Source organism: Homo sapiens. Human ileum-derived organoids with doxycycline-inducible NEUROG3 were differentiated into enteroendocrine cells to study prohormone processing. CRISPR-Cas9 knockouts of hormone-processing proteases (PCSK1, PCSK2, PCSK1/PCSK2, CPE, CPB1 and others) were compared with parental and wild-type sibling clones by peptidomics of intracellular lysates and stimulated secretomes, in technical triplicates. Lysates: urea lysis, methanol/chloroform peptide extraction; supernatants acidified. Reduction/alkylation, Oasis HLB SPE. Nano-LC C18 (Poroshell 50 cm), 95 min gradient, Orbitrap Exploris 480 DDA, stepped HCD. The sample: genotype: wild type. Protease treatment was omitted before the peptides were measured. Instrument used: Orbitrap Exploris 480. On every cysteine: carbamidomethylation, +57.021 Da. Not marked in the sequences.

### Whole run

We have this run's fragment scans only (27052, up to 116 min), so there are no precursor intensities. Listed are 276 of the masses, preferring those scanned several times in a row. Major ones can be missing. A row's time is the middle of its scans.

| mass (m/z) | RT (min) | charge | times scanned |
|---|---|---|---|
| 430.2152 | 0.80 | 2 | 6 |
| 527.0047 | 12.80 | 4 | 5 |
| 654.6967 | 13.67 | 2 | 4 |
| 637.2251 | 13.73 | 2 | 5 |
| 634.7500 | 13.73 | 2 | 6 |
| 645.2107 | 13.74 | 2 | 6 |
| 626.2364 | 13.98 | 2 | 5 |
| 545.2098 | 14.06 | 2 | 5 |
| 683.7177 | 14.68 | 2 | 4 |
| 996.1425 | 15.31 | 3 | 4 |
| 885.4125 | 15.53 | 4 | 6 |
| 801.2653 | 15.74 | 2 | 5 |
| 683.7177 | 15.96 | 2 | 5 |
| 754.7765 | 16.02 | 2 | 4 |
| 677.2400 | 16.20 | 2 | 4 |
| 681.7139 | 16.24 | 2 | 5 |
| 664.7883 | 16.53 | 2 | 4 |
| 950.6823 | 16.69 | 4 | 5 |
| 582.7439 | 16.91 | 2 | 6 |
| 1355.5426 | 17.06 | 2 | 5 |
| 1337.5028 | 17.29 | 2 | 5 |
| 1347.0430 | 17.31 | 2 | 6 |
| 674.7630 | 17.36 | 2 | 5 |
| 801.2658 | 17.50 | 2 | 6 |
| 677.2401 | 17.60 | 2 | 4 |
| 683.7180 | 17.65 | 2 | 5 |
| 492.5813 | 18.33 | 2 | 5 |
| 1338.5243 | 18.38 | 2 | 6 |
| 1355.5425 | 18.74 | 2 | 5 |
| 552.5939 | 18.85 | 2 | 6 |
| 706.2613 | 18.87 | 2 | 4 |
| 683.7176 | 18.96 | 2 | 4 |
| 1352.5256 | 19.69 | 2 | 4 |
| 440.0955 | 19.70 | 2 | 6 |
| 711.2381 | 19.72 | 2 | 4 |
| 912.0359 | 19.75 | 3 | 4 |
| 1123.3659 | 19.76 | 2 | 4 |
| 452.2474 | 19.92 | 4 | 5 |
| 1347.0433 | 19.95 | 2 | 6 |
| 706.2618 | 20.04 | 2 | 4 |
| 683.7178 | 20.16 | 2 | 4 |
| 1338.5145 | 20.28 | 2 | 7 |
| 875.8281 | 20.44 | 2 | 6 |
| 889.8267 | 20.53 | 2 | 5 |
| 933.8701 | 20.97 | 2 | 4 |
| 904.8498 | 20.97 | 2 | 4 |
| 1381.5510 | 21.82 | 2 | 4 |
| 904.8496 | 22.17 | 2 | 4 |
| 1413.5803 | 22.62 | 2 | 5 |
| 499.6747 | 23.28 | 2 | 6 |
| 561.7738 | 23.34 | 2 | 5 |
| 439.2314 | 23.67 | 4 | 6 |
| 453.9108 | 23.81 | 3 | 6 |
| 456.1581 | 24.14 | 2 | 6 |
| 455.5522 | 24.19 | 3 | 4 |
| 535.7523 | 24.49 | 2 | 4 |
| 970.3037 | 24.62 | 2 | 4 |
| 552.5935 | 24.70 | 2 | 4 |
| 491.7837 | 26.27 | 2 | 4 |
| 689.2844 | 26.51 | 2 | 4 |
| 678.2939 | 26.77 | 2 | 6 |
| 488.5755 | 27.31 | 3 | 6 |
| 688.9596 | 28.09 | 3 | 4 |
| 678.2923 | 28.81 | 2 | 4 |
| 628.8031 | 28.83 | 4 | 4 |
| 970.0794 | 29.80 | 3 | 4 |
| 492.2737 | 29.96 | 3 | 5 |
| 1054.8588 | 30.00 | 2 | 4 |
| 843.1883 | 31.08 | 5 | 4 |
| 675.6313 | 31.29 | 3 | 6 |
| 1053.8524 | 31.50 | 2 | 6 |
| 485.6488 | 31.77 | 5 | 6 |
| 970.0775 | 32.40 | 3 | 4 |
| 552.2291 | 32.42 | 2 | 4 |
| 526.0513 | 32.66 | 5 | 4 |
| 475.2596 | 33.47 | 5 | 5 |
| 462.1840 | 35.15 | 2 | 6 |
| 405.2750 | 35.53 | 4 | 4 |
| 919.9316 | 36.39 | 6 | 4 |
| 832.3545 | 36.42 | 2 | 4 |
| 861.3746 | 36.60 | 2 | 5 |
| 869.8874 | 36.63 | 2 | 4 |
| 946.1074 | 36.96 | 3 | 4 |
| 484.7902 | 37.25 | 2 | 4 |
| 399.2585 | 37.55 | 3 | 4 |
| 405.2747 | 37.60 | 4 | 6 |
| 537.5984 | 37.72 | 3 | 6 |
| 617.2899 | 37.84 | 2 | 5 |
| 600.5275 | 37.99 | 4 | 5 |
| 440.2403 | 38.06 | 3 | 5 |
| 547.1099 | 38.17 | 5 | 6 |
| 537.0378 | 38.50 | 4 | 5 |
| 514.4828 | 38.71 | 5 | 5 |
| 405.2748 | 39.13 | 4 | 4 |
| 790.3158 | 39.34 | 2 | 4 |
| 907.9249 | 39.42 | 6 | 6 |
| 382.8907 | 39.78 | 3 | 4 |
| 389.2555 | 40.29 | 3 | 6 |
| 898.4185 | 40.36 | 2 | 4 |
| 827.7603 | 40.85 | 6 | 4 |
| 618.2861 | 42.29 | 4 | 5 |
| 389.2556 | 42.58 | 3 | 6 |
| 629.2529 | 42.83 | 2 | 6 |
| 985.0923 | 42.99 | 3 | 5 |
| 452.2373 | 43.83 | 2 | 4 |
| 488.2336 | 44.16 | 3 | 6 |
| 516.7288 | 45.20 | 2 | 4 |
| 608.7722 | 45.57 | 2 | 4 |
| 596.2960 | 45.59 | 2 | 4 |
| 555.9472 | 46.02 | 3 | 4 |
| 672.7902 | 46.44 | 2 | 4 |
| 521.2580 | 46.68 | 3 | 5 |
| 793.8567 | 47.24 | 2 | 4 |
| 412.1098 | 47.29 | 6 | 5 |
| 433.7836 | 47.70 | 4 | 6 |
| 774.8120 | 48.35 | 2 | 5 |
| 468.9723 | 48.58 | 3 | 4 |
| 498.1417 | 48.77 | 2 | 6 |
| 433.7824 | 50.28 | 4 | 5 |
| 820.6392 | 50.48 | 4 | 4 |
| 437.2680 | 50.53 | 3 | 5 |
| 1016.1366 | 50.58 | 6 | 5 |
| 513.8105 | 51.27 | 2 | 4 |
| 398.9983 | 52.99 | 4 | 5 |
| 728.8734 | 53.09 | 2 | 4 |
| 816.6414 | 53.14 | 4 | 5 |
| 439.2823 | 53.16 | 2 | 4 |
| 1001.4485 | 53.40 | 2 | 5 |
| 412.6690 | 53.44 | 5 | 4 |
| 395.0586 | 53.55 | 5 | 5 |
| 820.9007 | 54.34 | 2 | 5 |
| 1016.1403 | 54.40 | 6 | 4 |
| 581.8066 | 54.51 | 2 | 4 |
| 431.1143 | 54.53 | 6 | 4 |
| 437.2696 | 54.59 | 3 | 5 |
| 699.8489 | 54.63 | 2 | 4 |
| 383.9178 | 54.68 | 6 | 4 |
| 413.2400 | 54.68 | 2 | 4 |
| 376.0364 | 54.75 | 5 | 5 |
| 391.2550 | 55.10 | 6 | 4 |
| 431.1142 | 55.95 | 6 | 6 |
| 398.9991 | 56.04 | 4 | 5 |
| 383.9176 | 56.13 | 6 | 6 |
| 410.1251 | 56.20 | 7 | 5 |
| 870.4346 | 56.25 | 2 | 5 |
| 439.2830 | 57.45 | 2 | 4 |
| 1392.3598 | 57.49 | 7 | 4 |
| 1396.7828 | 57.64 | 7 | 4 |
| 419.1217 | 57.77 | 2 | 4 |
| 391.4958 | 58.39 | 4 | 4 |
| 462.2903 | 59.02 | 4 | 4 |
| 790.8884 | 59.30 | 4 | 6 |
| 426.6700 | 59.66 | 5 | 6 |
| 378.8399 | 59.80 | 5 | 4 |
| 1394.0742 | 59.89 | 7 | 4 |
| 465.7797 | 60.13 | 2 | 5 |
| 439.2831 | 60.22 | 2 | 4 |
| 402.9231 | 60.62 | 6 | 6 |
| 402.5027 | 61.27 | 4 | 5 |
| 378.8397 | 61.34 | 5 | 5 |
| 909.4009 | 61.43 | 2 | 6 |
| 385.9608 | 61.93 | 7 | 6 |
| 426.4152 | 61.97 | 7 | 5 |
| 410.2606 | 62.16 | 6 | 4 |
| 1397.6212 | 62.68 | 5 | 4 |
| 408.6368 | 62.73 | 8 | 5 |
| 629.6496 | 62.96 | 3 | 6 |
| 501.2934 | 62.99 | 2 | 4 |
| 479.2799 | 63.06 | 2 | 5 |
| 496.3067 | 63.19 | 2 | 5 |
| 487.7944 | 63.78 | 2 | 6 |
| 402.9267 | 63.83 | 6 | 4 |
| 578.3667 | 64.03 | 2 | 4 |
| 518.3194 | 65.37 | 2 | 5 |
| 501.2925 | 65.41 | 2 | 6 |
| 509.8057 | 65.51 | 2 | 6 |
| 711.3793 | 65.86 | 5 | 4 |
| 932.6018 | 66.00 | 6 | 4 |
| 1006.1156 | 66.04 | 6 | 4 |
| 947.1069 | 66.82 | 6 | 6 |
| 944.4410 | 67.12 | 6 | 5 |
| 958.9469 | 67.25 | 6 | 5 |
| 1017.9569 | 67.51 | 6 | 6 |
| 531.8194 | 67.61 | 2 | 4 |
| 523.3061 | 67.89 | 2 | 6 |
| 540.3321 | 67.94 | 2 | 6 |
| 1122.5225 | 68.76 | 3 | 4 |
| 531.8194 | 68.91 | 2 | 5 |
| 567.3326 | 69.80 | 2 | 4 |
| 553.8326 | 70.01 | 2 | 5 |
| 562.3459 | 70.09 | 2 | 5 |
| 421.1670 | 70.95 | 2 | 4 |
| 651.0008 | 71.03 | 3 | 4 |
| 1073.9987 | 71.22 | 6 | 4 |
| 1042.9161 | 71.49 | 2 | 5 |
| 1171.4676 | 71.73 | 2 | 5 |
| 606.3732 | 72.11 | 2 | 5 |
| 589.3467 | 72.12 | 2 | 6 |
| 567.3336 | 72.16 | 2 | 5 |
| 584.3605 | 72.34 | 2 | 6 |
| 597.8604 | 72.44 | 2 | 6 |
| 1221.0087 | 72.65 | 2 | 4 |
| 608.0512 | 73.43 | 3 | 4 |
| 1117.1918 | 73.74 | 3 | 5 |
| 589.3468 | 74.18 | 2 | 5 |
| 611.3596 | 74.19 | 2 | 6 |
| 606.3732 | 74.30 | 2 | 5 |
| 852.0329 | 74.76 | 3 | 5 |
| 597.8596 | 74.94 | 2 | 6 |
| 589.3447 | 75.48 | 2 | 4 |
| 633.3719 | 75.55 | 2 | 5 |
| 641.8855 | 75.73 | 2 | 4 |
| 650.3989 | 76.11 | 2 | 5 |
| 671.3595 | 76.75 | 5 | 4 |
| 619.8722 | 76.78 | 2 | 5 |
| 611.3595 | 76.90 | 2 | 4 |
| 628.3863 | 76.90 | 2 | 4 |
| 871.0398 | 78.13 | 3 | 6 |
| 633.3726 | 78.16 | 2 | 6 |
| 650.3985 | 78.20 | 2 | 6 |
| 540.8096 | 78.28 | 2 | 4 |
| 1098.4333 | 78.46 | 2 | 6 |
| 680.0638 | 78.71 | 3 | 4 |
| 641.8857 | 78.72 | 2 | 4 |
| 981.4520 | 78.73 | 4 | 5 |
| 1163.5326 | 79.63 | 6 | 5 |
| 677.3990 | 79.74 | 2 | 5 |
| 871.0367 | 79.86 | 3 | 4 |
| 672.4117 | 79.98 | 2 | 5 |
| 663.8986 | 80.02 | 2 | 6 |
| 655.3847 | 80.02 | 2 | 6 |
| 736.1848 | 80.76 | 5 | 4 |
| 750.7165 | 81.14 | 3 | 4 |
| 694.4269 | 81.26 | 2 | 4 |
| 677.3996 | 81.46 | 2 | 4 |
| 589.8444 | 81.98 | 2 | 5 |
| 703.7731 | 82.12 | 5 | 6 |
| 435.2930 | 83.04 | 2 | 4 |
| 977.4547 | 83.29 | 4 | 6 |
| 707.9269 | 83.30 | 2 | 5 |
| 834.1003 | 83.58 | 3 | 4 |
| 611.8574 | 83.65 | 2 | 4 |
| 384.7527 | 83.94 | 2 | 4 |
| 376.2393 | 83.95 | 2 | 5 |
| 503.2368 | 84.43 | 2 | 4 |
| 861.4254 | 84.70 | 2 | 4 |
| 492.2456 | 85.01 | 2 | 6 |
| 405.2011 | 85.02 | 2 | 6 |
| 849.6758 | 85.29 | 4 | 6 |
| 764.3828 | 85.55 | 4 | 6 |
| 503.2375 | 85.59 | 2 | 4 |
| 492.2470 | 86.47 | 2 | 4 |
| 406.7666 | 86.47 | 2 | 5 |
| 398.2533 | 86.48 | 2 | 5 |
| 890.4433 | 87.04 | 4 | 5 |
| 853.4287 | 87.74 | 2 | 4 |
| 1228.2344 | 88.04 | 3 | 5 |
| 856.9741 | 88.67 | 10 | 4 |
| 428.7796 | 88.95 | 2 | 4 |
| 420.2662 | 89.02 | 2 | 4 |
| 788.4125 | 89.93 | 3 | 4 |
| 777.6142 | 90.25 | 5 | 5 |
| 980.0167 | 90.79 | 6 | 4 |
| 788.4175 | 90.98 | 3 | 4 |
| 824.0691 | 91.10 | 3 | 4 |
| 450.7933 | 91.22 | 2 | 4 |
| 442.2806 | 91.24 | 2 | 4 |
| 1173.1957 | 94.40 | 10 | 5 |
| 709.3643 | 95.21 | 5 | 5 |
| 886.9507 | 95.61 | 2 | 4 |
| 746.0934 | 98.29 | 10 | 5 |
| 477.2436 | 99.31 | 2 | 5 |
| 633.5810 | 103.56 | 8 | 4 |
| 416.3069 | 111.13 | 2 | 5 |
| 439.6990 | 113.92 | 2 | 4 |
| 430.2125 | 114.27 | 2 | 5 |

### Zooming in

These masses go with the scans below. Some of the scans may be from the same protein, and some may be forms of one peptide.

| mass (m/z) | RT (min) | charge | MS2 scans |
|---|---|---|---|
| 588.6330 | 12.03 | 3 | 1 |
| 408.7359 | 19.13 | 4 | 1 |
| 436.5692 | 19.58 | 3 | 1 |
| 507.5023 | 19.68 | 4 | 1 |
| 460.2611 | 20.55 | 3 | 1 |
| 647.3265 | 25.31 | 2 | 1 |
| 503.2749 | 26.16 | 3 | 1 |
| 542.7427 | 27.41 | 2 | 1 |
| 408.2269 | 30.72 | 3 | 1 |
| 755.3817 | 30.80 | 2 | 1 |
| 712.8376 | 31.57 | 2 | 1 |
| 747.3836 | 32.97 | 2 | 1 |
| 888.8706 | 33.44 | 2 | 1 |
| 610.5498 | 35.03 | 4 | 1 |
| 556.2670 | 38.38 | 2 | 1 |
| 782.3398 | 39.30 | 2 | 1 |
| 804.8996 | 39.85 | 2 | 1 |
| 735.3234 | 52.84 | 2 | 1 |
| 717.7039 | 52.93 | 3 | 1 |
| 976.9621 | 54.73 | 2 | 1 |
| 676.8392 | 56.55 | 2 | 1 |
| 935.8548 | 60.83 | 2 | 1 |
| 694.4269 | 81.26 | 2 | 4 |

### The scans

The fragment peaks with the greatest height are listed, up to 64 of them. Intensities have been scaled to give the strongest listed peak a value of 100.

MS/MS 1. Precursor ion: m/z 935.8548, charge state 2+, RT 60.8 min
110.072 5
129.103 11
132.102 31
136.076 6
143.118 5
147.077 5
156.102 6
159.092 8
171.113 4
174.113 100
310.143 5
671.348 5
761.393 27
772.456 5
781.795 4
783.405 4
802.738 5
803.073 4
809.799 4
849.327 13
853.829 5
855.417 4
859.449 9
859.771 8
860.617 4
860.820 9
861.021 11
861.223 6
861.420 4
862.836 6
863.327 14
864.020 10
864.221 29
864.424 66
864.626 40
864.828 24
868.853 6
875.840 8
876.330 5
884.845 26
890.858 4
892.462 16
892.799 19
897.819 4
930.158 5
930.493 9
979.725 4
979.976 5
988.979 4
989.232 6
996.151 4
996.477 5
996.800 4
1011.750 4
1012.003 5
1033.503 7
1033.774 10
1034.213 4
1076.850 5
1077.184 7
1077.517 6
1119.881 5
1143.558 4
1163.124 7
Hits: none found

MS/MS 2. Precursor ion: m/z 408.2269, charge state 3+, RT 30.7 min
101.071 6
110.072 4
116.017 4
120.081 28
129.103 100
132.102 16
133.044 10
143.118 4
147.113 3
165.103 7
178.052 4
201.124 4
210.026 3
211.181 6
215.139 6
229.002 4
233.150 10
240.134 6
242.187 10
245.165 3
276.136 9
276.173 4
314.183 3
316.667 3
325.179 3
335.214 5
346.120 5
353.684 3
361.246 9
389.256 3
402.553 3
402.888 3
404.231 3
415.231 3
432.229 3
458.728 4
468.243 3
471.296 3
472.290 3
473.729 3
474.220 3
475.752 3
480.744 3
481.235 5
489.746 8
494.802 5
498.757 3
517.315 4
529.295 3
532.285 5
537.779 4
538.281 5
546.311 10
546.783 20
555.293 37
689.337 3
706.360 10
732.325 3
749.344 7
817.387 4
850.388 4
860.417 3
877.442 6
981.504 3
Hits:
  LKFQCGQKTL 99%
Explained peaks:
y9^2+ 555.29
immonium F 120.08
y9-NH3^2+ 546.78
y1 132.10
y2 233.15
y6 706.36
immonium C(cam) 133.04
b2 242.19
y3 361.25
y2-H2O 215.14
immonium Q 101.07
int. QCG 346.12
b9-NH3^2+ isotope 538.28
y7-NH3 817.39
b4 517.32
b9-NH3^2+ 537.78
y6-NH3 689.34
precursor-NH3^3+ isotope 402.89
b3 389.26
int. KFQ 404.23
int. GQK 314.18
y5-NH3 529.30
y4-H2O 471.30
y6^2+ 353.68
int. GQKT 415.23
precursor-NH3^3+ 402.55

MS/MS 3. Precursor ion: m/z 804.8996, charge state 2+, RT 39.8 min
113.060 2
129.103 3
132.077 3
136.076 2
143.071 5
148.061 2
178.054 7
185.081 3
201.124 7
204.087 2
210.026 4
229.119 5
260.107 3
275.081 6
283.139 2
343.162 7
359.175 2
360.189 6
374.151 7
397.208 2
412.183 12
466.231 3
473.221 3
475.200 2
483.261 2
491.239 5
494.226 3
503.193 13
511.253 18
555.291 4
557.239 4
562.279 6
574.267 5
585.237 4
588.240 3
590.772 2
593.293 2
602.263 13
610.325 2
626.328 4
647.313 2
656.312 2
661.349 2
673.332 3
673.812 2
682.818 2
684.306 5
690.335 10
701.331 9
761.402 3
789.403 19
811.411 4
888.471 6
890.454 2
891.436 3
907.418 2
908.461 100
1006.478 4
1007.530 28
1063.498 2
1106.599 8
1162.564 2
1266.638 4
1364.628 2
Hits:
  DLNCVVPGQAHAQVT 99%
Explained peaks:
y9 908.46
y10 1007.53
b4 503.19
b5 602.26
b6 701.33
y11 1106.60
a2 201.12
b3 343.16
int. NCV 374.15
int. NC 275.08
int. PGQAHA 562.28
b6-NH3 684.31
b2 229.12
a5 574.27
int. PGQAH 491.24
b5-NH3 585.24
y5 555.29
y8 811.41
y6 626.33
y12 1266.64
int. NCVV 473.22
a6 673.33
int. CV 260.11
y9-NH3 891.44
int. PGQ 283.14
a4 475.20
y9-H2O 890.45
int. CVV 359.18
Probable co-eluting peptide: LEKDYEEVGVDSVE/2 at m/z 805.88, with y1 148.06, b8 1006.48, b9 1063.50, b10 1162.56, b12 1364.63

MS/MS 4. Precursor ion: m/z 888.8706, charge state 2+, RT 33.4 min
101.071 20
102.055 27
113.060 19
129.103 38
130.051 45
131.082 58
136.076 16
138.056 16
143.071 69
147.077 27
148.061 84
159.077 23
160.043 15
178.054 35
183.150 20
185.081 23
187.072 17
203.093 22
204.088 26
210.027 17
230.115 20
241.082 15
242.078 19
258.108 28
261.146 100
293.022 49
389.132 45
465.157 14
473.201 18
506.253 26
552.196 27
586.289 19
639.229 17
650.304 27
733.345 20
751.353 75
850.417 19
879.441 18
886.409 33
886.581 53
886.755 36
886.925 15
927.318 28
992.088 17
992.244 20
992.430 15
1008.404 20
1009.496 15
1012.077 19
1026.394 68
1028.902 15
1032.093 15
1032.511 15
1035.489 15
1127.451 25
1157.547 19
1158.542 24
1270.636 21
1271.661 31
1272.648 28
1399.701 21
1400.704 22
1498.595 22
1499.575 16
Hits:
  DSGEYSCQVTGSSGTLE 99%
Explained peaks:
y2 261.15
y1 148.06
y8 751.35
b9 1026.39
y1-H2O 130.05
b4 389.13
b8 927.32
immonium E 102.06
y7 650.30
b5 552.20
y5 506.25
b10 1127.45
b15-H2O 1498.60
immonium Q 101.07
y8-H2O 733.35
b3-H2O 242.08
y9 850.42
b6 639.23
b15-NH3 1499.58
immonium Y 136.08

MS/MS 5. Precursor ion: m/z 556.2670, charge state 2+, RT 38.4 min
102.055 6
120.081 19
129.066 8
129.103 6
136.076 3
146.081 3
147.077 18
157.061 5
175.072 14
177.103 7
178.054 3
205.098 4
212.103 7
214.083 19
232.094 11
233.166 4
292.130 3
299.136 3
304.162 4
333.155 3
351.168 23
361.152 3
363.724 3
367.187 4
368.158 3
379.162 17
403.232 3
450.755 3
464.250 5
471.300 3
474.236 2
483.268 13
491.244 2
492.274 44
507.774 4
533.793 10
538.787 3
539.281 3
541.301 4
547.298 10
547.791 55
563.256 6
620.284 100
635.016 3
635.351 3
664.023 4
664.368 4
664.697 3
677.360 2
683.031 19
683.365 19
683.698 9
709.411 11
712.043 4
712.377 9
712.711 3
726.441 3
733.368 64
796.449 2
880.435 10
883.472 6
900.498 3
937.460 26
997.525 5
Hits:
  SSGFIGCVRE 99%
Explained peaks:
y5 620.28
y6 733.37
y8 937.46
a4 351.17
b3-H2O 214.08
immonium F 120.08
a2 147.08
b4 379.16
b2 175.07
b3 232.09
y7 880.44
int. GF-CO 177.10
immonium E 102.06
y4 563.26
b2-H2O 157.06
y6^2+ 367.19
y2 304.16
int. GF 205.10
b4-H2O 361.15
y3 403.23
int. SGF 292.13
b5-H2O 474.24

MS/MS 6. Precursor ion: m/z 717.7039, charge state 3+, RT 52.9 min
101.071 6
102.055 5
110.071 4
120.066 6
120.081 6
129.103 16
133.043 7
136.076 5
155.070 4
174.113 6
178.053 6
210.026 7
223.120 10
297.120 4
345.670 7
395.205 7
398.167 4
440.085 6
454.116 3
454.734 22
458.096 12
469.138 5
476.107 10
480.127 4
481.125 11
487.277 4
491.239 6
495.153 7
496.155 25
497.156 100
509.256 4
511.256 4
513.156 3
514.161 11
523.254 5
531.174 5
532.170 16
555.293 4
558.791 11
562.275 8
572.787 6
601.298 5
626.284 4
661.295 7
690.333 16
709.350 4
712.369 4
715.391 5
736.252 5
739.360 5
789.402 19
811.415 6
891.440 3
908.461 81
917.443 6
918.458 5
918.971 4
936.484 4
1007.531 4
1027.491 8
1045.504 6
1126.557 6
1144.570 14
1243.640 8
Hits:
  EGQTLDLKCVVPGQAHAQVT 90%
Explained peaks:
y9 908.46
y9^2+ 454.73
b10 1144.57
b11 1243.64
int. PGQAHA 562.28
b9-H2O 1027.49
immonium C(cam) 133.04
b9 1045.50
y8 811.42
y1 120.07
b10-H2O 1126.56
int. PGQAH 491.24
b10^2+ 572.79
immonium Q 101.07
b9^2+ 523.25
b7-H2O 739.36
a1 102.06
y10 1007.53
b6-H2O 626.28
b3-H2O 297.12
b5-H2O 511.26
y5 555.29
immonium H 110.07
b4-H2O 398.17
y9-NH3 891.44

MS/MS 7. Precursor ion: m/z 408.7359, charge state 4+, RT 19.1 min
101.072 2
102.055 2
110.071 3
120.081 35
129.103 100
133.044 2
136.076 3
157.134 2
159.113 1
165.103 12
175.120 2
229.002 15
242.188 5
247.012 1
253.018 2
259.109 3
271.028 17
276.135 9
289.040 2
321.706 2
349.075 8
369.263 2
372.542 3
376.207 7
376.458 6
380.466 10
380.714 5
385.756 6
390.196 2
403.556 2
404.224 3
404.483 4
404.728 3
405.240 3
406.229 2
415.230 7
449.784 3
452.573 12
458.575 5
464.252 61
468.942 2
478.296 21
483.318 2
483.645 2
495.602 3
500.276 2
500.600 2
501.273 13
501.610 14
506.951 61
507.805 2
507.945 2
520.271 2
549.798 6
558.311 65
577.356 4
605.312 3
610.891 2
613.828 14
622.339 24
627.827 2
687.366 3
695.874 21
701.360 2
Hits:
  LKFQCGQKTLRPR 99%
Explained peaks:
y9^2+ 558.31
y12^3+ 506.95
y11^3+ 464.25
immonium F 120.08
y10^2+ 622.34
y11^2+ 695.87
y8^2+ 478.30
y10-NH3^2+ 613.83
y12^4+ 380.47
int. FQ 276.14
y10^3+ 415.23
y9-NH3^2+ 549.80
y6^2+ 385.76
y12^4+ isotope 380.71
b2 242.19
precursor-NH3^4+ 404.48
y7^2+ 449.78
y11-NH3^2+ 687.37
y9^3+ 372.54
immonium C(cam) 133.04
y1 175.12
y5^2+ 321.71
immonium Q 101.07

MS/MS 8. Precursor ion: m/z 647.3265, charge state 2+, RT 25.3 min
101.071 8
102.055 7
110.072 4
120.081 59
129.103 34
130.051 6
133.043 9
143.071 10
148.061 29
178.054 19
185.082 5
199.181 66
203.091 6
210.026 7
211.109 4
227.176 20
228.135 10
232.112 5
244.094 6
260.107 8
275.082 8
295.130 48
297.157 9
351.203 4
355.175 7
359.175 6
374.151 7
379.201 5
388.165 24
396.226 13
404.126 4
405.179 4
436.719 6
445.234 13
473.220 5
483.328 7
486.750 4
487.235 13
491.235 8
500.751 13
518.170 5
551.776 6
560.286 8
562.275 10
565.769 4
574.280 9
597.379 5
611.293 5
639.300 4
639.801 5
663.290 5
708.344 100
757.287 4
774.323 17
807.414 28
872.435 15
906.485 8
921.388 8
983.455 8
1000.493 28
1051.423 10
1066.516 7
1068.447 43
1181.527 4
Hits:
  LNCVVPGQAHAQ 99%
Explained peaks:
y7 708.34
y8 807.41
b3 388.17
b4 487.24
y9-NH3^2+ 445.23
b2 228.14
int. PGQAHA 562.28
immonium C(cam) 133.04
immonium Q 101.07
y9 906.49
int. PGQAH 491.24
y3 355.18
y10 1066.52
int. NCV 374.15
y1-NH3 130.05
int. CVV 359.18
y6 611.29
int. NCVV 473.22
b2-NH3 211.11
immonium H 110.07
b11-NH3^2+ 565.77

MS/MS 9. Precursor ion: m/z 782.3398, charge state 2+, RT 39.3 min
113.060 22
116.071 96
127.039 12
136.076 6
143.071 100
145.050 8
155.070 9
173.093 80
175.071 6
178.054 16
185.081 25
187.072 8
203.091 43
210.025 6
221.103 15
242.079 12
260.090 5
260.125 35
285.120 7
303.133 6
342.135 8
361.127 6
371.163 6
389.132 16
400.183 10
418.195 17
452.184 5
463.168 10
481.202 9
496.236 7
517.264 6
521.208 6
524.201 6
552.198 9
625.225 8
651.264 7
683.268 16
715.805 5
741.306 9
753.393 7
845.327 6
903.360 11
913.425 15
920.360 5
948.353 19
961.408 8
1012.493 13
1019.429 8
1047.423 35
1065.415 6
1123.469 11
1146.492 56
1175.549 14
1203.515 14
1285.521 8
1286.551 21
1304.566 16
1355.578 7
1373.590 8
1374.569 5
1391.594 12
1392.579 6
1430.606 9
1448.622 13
Hits:
  DSGEYVCHVVGTSGP 90%
Explained peaks:
y1 116.07
y2 173.09
b10 1146.49
b9 1047.42
y3 260.13
b12-H2O 1286.55
b8 948.35
y5 418.20
b4 389.13
b12 1304.57
y9 913.43
y11 1175.55
b11 1203.52
b14 1448.62
y10 1012.49
b13 1391.59
b3-H2O 242.08
y5-H2O 400.18
b5 552.20
b14-H2O 1430.61
a9 1019.43
b13-H2O 1373.59
int. GE 187.07
int. VCHV 496.24
y8 753.39
b6 651.26
immonium Y 136.08
a5 524.20
y6 517.26
int. GTSG 303.13
a2 175.07
b14-H2O^2+ 715.81
b3 260.09
a8 920.36

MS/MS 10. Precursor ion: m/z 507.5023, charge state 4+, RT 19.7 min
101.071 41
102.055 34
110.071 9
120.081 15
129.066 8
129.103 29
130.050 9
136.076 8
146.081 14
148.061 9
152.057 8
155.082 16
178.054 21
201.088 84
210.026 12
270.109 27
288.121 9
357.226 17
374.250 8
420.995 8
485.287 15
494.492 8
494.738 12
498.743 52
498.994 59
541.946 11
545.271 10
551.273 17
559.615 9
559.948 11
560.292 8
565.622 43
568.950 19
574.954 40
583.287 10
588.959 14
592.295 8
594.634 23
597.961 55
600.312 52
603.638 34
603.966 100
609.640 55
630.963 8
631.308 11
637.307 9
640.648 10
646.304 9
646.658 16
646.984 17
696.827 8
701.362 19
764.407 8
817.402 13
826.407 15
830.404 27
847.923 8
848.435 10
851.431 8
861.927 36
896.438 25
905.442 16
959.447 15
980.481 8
Hits:
  RSLQDTEEKSRSFSASQA 99%
Explained peaks:
b16^3+ 603.97
y2-NH3 201.09
b5 600.31
immonium Q 101.07
b15^3+ 574.95
b15^2+ 861.93
immonium E 102.06
b7 830.40
b16-H2O^2+ 896.44
b6 701.36
b3 357.23
b14^3+ 551.27
b17^3+ 646.66
b16^2+ 905.44
b8 959.45
b4 485.29
immonium F 120.08
b14^2+ 826.41
b14-H2O^2+ 817.40
b5-NH3 583.29
y3-NH3 288.12

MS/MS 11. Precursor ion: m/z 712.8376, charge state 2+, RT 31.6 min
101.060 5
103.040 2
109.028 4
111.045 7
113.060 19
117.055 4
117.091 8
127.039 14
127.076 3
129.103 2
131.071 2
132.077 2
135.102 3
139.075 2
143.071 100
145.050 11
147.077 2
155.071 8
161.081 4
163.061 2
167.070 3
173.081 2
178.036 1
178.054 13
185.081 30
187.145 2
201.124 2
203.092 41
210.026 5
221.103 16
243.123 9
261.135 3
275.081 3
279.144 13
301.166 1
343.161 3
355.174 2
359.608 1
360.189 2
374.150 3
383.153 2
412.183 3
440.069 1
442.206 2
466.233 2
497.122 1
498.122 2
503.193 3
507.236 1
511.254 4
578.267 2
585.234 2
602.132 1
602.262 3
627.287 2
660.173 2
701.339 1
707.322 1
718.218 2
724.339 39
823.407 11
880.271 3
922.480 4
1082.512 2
Hits:
  DLNCVVPGQSHAQ 99%
Explained peaks:
y7 724.34
y8 823.41
y9 922.48
b4 503.19
b5 602.26
b3 343.16
a2 201.12
y1 147.08
y6 627.29
b5-NH3 585.23
y4 442.21
y10 1082.51
y3 355.17
b6 701.34

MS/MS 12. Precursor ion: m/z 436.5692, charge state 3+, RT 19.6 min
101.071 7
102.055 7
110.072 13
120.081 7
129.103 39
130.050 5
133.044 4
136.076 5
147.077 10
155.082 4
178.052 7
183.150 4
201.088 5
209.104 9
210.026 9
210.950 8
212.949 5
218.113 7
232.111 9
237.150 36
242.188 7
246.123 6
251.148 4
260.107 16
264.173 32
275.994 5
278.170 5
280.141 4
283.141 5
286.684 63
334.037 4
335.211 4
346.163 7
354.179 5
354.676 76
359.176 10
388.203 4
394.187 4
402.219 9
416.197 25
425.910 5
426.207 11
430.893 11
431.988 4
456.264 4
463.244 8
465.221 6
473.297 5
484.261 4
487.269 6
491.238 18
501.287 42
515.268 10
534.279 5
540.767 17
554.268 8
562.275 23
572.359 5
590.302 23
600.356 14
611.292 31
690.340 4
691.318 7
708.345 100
Hits:
  LKCVVPGQAHAQ 98%
Explained peaks:
y7 708.35
y7^2+ 354.68
b4 501.29
y6 611.29
int. PGQAHA 562.28
int. PGQAH 491.24
int. CV 260.11
b5 600.36
immonium H 110.07
precursor-NH3^3+ 430.89
y4 426.21
int. CVV 359.18
y1 147.08
int. CV-CO 232.11
int. AH 209.10
b3 402.22
y5 554.27
y7-NH3 691.32
immonium Q 101.07
y2 218.11
b2 242.19
y7-NH3^2+ 346.16
int. KCVV 487.27
y2-NH3 201.09
int. PGQ 283.14
y1-NH3 130.05
int. PGQA 354.18
a5 572.36
b4-NH3 484.26
int. PG 155.08
immonium C(cam) 133.04
int. AHA 280.14
int. GQAH 394.19
b4^2+ 251.15
int. KCV 388.20

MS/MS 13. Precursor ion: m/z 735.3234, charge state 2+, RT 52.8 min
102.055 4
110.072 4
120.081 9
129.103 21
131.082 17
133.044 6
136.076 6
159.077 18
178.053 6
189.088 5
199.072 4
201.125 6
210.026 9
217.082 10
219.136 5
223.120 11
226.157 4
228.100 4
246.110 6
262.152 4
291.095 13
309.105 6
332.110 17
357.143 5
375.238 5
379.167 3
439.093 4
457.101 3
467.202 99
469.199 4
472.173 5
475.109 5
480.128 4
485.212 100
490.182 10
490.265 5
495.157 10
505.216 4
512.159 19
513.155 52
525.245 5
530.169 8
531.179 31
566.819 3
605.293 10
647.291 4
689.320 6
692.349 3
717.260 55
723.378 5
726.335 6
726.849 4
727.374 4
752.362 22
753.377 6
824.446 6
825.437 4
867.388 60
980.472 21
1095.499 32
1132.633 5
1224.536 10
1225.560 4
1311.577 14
Hits:
  SASEDIDFDDLSR 99%
Explained peaks:
y7 867.39
y9 1095.50
y6 752.36
y8 980.47
b2 159.08
a2 131.08
int. SED 332.11
y11 1311.58
b5 490.18
y5 605.29
y10 1224.54
immonium F 120.08
b3 246.11
b5-H2O 472.17
y3 375.24
b4-H2O 357.14
y4 490.27
b3-H2O 228.10
immonium E 102.06
y11-H2O^2+ 647.29
y2 262.15

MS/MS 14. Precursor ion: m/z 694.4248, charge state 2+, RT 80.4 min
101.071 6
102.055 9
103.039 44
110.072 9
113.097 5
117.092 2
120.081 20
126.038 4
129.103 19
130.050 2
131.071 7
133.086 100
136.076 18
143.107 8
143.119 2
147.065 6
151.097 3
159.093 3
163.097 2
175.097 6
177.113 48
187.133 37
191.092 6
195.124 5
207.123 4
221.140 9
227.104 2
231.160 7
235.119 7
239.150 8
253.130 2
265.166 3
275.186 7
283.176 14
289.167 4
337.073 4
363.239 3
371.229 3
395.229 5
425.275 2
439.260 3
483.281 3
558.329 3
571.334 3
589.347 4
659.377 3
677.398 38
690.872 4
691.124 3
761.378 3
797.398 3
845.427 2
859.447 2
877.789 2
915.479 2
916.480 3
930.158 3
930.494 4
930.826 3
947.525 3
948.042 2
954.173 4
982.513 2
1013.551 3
Hits: unidentified

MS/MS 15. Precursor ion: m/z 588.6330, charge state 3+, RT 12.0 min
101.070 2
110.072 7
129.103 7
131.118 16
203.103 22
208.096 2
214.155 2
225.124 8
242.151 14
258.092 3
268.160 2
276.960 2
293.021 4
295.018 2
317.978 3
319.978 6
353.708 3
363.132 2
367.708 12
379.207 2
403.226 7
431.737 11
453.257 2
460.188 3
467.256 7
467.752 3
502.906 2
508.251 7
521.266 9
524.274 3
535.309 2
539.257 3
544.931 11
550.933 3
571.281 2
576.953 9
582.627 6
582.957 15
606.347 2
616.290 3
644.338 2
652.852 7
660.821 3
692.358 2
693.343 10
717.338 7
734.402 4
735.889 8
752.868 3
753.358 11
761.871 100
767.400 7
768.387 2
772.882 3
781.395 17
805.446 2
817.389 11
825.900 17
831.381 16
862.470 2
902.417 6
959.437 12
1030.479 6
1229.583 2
Hits:
  LQHRAQAGANTRPCPS 99%
Explained peaks:
y14^2+ 761.87
y2 203.10
y15^2+ 825.90
b14^2+ 781.40
y7 831.38
precursor-NH3^3+ 582.96
b2 242.15
y9 959.44
b6^2+ 367.71
b8^2+ 431.74
y15-NH3^2+ 817.39
y14-NH3^2+ 753.36
y13^2+ 693.34
b2-NH3 225.12
b9^2+ 467.26
b7^2+ 403.23
y14^3+ 508.25
y6 717.34
immonium H 110.07
b12^2+ 652.85
y8 902.42
y10 1030.48
precursor-H2O^3+ 582.63
b6 734.40
int. PC 258.09
y14-H2O^2+ 752.87
y5 616.29
b10^2+ 524.27
y4 460.19
y15^3+ 550.93
b14-NH3^2+ 772.88
immonium Q 101.07
b7 805.45
b8 862.47
b12-NH3^2+ 644.34
b4^2+ 268.16
b4 535.31
y12 1229.58
y3 363.13
b3 379.21
b5 606.35
a2 214.16

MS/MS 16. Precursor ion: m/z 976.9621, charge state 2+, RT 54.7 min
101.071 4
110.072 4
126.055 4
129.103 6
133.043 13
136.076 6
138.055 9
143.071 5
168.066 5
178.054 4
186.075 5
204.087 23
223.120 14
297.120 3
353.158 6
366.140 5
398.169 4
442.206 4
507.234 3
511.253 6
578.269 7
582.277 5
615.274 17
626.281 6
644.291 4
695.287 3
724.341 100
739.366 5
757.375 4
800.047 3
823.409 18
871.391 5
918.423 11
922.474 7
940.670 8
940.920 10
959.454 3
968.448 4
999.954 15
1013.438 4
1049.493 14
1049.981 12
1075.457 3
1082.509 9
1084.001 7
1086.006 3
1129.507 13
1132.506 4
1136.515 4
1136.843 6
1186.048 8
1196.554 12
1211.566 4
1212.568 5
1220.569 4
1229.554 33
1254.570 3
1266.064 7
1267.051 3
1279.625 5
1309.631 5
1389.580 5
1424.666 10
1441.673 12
Relative to scan 11, this peptide measures about 528.25 Da heavier. The peaks in common include that scan's y4, y7, y8, y9 and y10.
Hits:
  EGQTLDLNCVVPGQSHAQ 90%
Explained peaks:
y7 724.34
y8 823.41
immonium C(cam) 133.04
y11 1196.55
y13 1424.67
y10 1082.51
int. PGQSHA 578.27
y9 922.47
int. QSH 353.16
b6-H2O 626.28
b5-H2O 511.25
y12 1309.63
b7-H2O 739.37
b11-NH3 1212.57
b4-H2O 398.17
b6 644.29
immonium H 110.07
precursor-NH3^2+ 968.45
immonium Q 101.07
y4 442.21
b9-H2O 1013.44
b7 757.38
b3-H2O 297.12
int. PGQSH 507.23

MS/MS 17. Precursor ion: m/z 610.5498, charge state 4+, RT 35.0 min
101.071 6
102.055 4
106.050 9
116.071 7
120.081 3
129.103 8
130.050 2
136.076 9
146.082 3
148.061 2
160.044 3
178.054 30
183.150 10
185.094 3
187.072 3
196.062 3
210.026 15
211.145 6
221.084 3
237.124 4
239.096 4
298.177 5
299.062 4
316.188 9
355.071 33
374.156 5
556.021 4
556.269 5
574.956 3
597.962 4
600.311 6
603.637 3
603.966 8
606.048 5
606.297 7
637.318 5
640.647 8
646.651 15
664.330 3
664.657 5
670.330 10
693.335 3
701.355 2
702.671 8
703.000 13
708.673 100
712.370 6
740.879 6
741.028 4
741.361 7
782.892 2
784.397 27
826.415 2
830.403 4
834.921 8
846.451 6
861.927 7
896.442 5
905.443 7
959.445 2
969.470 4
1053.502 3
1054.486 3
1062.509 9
Relative to scan 10, the neutral mass is about 412.19 Da heavier. Recurring here: scan 10's b7, b8, b14^2+, b15^2+, b15^3+, b16^2+, b16^3+ and b17^3+.
Hits:
  RSLQDTEEKSRSFSASQADPLS 99%
Explained peaks:
b19^3+ 708.67
b17^3+ 646.65
int. PL-CO 183.15
b18^3+ 670.33
b19^2+ 1062.51
y3 316.19
y1 106.05
b16^3+ 603.97
b16^2+ 905.44
b15^2+ 861.93
b20^3+ isotope 741.36
precursor-NH3^4+ 606.30
y14^2+ 740.88
b5 600.31
int. PL 211.15
immonium Q 101.07
y3-H2O 298.18
b16-H2O^2+ 896.44
precursor-H2O^4+ 606.05
b20^3+ 741.03
b7 830.40
b17^2+ 969.47
immonium E 102.06
b19-H2O^2+ 1053.50
b15^3+ 574.96
immonium F 120.08
int. AD 187.07
b6 701.36
b13^2+ 782.89
b14^2+ 826.42
b8 959.45

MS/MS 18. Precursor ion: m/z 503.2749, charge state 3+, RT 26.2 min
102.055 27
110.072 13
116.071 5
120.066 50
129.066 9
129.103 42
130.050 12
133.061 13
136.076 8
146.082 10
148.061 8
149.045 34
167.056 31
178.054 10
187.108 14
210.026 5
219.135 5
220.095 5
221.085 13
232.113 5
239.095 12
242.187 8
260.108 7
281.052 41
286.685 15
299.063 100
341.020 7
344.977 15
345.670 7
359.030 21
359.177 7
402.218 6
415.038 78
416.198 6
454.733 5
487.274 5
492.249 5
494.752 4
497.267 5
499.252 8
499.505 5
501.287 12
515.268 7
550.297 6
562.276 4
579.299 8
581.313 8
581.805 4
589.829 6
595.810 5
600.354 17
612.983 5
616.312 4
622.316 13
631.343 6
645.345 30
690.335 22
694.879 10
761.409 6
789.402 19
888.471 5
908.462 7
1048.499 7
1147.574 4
Compared with scan 12, the neutral mass is about 200.12 Da heavier. Shared peaks include scan 12's b2, b3, b4 and b5. Shifted by that mass, divided by the ion's charge: that scan's y7 to 908.46 (y9 here), y7^2+ to 454.73 (y9^2+ here).
Hits:
  LKCVVPGQAHAQVT 99%
Explained peaks:
y1 120.07
b12^2+ 645.35
y1-H2O 102.06
b5 600.35
immonium H 110.07
b4 501.29
b13^2+ 694.88
b11^2+ 581.31
b2 242.19
int. CVV 359.18
y9 908.46
b3 402.22
precursor-H2O^3+ 497.27
y2 219.14
y9^2+ 454.73
int. KCVV 487.27
int. PGQAHA 562.28

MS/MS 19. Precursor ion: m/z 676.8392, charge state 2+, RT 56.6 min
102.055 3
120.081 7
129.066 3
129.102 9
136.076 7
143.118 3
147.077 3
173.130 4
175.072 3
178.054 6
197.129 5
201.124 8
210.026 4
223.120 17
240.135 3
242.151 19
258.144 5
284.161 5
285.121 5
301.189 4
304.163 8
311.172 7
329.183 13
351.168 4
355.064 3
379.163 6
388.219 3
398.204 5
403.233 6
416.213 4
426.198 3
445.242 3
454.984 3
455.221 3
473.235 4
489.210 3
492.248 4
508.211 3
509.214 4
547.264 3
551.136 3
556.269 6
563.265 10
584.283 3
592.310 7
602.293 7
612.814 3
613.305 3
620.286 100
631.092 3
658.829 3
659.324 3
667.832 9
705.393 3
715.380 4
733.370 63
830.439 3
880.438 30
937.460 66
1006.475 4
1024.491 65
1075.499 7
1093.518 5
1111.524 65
Relative to scan 5, the neutral mass is about 241.14 Da heavier. Shared peaks include that scan's y2, y3, y4, y5, y6, y7 and y8. Moved by the same mass: scan 5's b2 to 416.21 (b5 here), b3 to 473.24 (b6 here).
Hits:
  AGLSSGFIGCVRE 99%
Explained peaks:
y5 620.29
y8 937.46
y9 1024.49
y10 1111.52
y6 733.37
y7 880.44
b3 242.15
b4 329.18
y4 563.27
precursor-H2O^2+ 667.83
int. LS 201.12
y2 304.16
b7-H2O 602.29
b4-H2O 311.17
immonium F 120.08
y10^2+ 556.27
int. SSGF 379.16
y3 403.23
b5-H2O 398.20
int. GLS 258.14
y10-H2O 1093.52
a4 301.19
b6 473.24
b5 416.21
y9-H2O 1006.48
int. LS-CO 173.13
b8-H2O 715.38
y11^2+ 612.81
b2 129.07
int. GLS-H2O 240.14
int. SS-CO 147.08
a6 445.24
y10-H2O^2+ 547.26
immonium E 102.06
a5 388.22
int. SS 175.07

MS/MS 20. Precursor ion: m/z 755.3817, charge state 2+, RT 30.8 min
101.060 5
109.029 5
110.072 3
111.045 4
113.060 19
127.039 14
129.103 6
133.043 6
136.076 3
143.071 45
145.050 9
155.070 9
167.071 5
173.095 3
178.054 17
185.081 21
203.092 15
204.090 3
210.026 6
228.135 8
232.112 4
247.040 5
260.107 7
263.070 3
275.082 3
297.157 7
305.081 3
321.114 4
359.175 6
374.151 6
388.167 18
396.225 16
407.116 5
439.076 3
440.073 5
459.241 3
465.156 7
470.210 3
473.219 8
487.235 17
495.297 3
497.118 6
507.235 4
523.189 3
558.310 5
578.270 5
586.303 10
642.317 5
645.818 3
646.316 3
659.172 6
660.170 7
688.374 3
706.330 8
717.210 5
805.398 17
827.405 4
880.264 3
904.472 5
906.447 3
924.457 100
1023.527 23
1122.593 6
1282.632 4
Hits:
  LNCVVPGQSHAQVT 99%
Explained peaks:
y9 924.46
y10 1023.53
b3 388.17
b4 487.24
b5 586.30
int. NCVV 473.22
b2 228.14
int. CVV 359.18
int. NCV 374.15
immonium C(cam) 133.04
y11 1122.59
int. PGQSHA 578.27
y6 642.32
a5 558.31
y8 827.41
y12 1282.63
int. PGQSH 507.24
a4 459.24
b12^2+ 646.32
y9-H2O 906.45
immonium H 110.07
b4-NH3 470.21

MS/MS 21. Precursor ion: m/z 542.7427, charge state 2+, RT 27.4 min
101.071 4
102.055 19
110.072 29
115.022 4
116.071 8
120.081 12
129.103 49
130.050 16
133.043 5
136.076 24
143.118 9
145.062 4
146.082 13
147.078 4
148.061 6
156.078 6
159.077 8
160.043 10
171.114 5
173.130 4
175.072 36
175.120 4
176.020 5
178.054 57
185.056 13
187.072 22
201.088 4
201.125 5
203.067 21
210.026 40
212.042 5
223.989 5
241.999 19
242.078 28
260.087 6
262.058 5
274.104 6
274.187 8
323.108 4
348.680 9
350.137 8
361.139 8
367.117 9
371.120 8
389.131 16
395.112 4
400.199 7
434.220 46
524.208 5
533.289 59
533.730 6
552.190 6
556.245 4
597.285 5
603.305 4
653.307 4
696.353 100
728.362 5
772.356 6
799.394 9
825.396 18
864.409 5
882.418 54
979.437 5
Hits:
  DSGEYVCRV 99%
Explained peaks:
y5 696.35
y4 533.29
y7 882.42
y3 434.22
a2 175.07
b3-H2O 242.08
immonium Y 136.08
int. GE 187.07
b2 203.07
immonium E 102.06
y6 825.40
b4 389.13
b2-H2O 185.06
y5^2+ 348.68
b4-H2O 371.12
y2 274.19
a4 361.14
int. GEY 350.14
int. GE-CO 159.08
b3 260.09
int. SGE 274.10
immonium C(cam) 133.04
y7-H2O 864.41
int. SG 145.06

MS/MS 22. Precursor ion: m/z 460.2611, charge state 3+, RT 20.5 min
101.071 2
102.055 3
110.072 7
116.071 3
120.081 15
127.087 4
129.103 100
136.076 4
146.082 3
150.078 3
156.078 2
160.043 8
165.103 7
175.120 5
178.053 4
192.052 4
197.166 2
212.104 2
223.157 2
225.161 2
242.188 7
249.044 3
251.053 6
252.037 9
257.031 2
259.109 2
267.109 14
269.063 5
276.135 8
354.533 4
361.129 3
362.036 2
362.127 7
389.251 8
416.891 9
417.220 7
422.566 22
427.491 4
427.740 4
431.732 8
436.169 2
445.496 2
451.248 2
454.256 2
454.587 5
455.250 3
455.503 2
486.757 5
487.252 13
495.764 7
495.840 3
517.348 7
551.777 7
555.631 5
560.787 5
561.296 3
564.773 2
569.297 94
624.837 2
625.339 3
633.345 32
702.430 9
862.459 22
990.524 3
Compared with scan 2, this peptide measures about 156.10 Da heavier. Recurring here: that scan's b2 and b3. Moved by the same mass, divided by the ion's charge: scan 2's y3 to 517.35 (y4 here), y6 to 862.46 (y7 here), y6^2+ to 431.73 (y7^2+ here), y9^2+ to 633.35 (y10^2+ here).
Hits:
  LKFQCGQKTLR 99%
Explained peaks:
y9^2+ 569.30
y10^2+ 633.35
y7 862.46
y10^3+ 422.57
immonium F 120.08
b8-NH3^2+ 487.25
y6 702.43
y7^2+ 431.73
int. FQ 276.14
b3 389.25
b8^2+ 495.76
y4 517.35
b2 242.19
y1 175.12
precursor-NH3^3+ 454.59
b8-H2O^2+ 486.76
y9-NH3^2+ 560.79
y10-NH3^2+ isotope 625.34
b8 990.52
b2-NH3 225.16
y10-NH3^2+ 624.84
int. FQC 436.17
precursor-H2O^3+ 454.26
immonium Q 101.07

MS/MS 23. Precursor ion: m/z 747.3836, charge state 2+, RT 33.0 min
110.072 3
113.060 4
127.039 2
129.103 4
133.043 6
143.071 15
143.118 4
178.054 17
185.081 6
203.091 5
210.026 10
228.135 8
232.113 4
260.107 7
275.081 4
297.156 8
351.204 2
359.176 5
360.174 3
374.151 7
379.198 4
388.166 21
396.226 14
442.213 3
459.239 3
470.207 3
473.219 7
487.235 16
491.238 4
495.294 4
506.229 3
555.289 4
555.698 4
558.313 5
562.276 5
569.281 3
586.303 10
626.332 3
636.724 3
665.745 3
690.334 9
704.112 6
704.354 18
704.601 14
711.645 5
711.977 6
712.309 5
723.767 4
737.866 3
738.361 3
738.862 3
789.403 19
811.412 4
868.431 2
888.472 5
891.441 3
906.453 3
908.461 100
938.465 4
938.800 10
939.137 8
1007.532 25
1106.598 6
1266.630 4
Compared with scan 3, this peptide measures about 115.03 Da lighter. Shared peaks include scan 3's y5, y6, y8, y9, y10, y11 and y12. Shifted by that mass: scan 3's b3 to 228.14 (b2 here), b4 to 388.17 (b3 here), b5 to 487.24 (b4 here), b6 to 586.30 (b5 here).
Hits:
  LNCVVPGQAHAQVT 99%
Explained peaks:
y9 908.46
y10 1007.53
b3 388.17
b4 487.24
b5 586.30
b2 228.14
int. CV 260.11
int. NCVV 473.22
int. NCV 374.15
y11 1106.60
immonium C(cam) 133.04
int. CVV 359.18
int. PGQAHA 562.28
int. PGQAH 491.24
y12 1266.63
int. CV-CO 232.11
int. NC 275.08
y8 811.41
y5 555.29
precursor-NH3^2+ 738.86
b4-NH3 470.21
b5-NH3 569.28
immonium H 110.07
a4 459.24
y9-NH3 891.44
y6 626.33
a3 360.17
b8 868.43

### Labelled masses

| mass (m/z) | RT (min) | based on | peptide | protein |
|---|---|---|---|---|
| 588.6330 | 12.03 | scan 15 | LQHRAQAGANTRPCPS | HSPG2 |
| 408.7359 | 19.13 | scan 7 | LKFQCGQKTLRPR | PLAU |
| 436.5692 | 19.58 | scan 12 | LKCVVPGQAHAQ | HSPG2 |
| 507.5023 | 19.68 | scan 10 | RSLQDTEEKSRSFSASQA | GCG |
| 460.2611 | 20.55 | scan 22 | LKFQCGQKTLR | PLAU |
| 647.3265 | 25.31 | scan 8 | LNCVVPGQAHAQ | HSPG2 |
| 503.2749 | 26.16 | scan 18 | LKCVVPGQAHAQVT | HSPG2 |
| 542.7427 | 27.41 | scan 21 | DSGEYVCRV | HSPG2 |
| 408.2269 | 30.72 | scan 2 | LKFQCGQKTL | PLAU |
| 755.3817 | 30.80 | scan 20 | LNCVVPGQSHAQVT | HSPG2 |
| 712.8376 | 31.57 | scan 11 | DLNCVVPGQSHAQ | HSPG2 |
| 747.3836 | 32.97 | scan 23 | LNCVVPGQAHAQVT | HSPG2 |
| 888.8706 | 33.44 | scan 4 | DSGEYSCQVTGSSGTLE | HSPG2 |
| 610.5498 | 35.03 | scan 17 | RSLQDTEEKSRSFSASQADPLS | GCG |
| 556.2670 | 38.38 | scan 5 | SSGFIGCVRE | HSPG2 |
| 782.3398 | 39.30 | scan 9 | DSGEYVCHVVGTSGP | HSPG2 |
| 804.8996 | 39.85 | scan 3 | DLNCVVPGQAHAQVT | HSPG2 |
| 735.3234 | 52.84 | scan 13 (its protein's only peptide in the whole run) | SASEDIDFDDLSR | IST1 (rests on one peptide) |
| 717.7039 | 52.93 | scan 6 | EGQTLDLKCVVPGQAHAQVT | HSPG2 |
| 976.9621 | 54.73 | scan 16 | EGQTLDLNCVVPGQSHAQ | HSPG2 |
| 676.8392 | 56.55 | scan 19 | AGLSSGFIGCVRE | HSPG2 |
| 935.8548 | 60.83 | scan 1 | no label | - |
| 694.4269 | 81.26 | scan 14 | likely a PEG-type polymer or detergent, one of a series with steps of C2H4O | - |

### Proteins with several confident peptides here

- Scans 2, 7 and 22: 3 peptides of Urokinase-type plasminogen activator (PLAU, P00749). These scans cover residues 164-176 of its 431 residues.
- Scans 3, 4, 5, 6, 8, 9, 11, 12, 15, 16, 18, 19, 20, 21 and 23: 15 peptides of Basement membrane-specific heparan sulfate proteoglycan core protein (HSPG2, P98160). These scans cover residues 2111-2119, 2170-2184, 2212-2226, 2354-2373, 2840-2859, 2887-2903, 3810-3822 and 4376-4391 of its 4391 residues.
- Scans 10 and 17: 2 peptides of Pro-glucagon (GCG, P01275). These scans cover residues 21-42 of its 180 residues.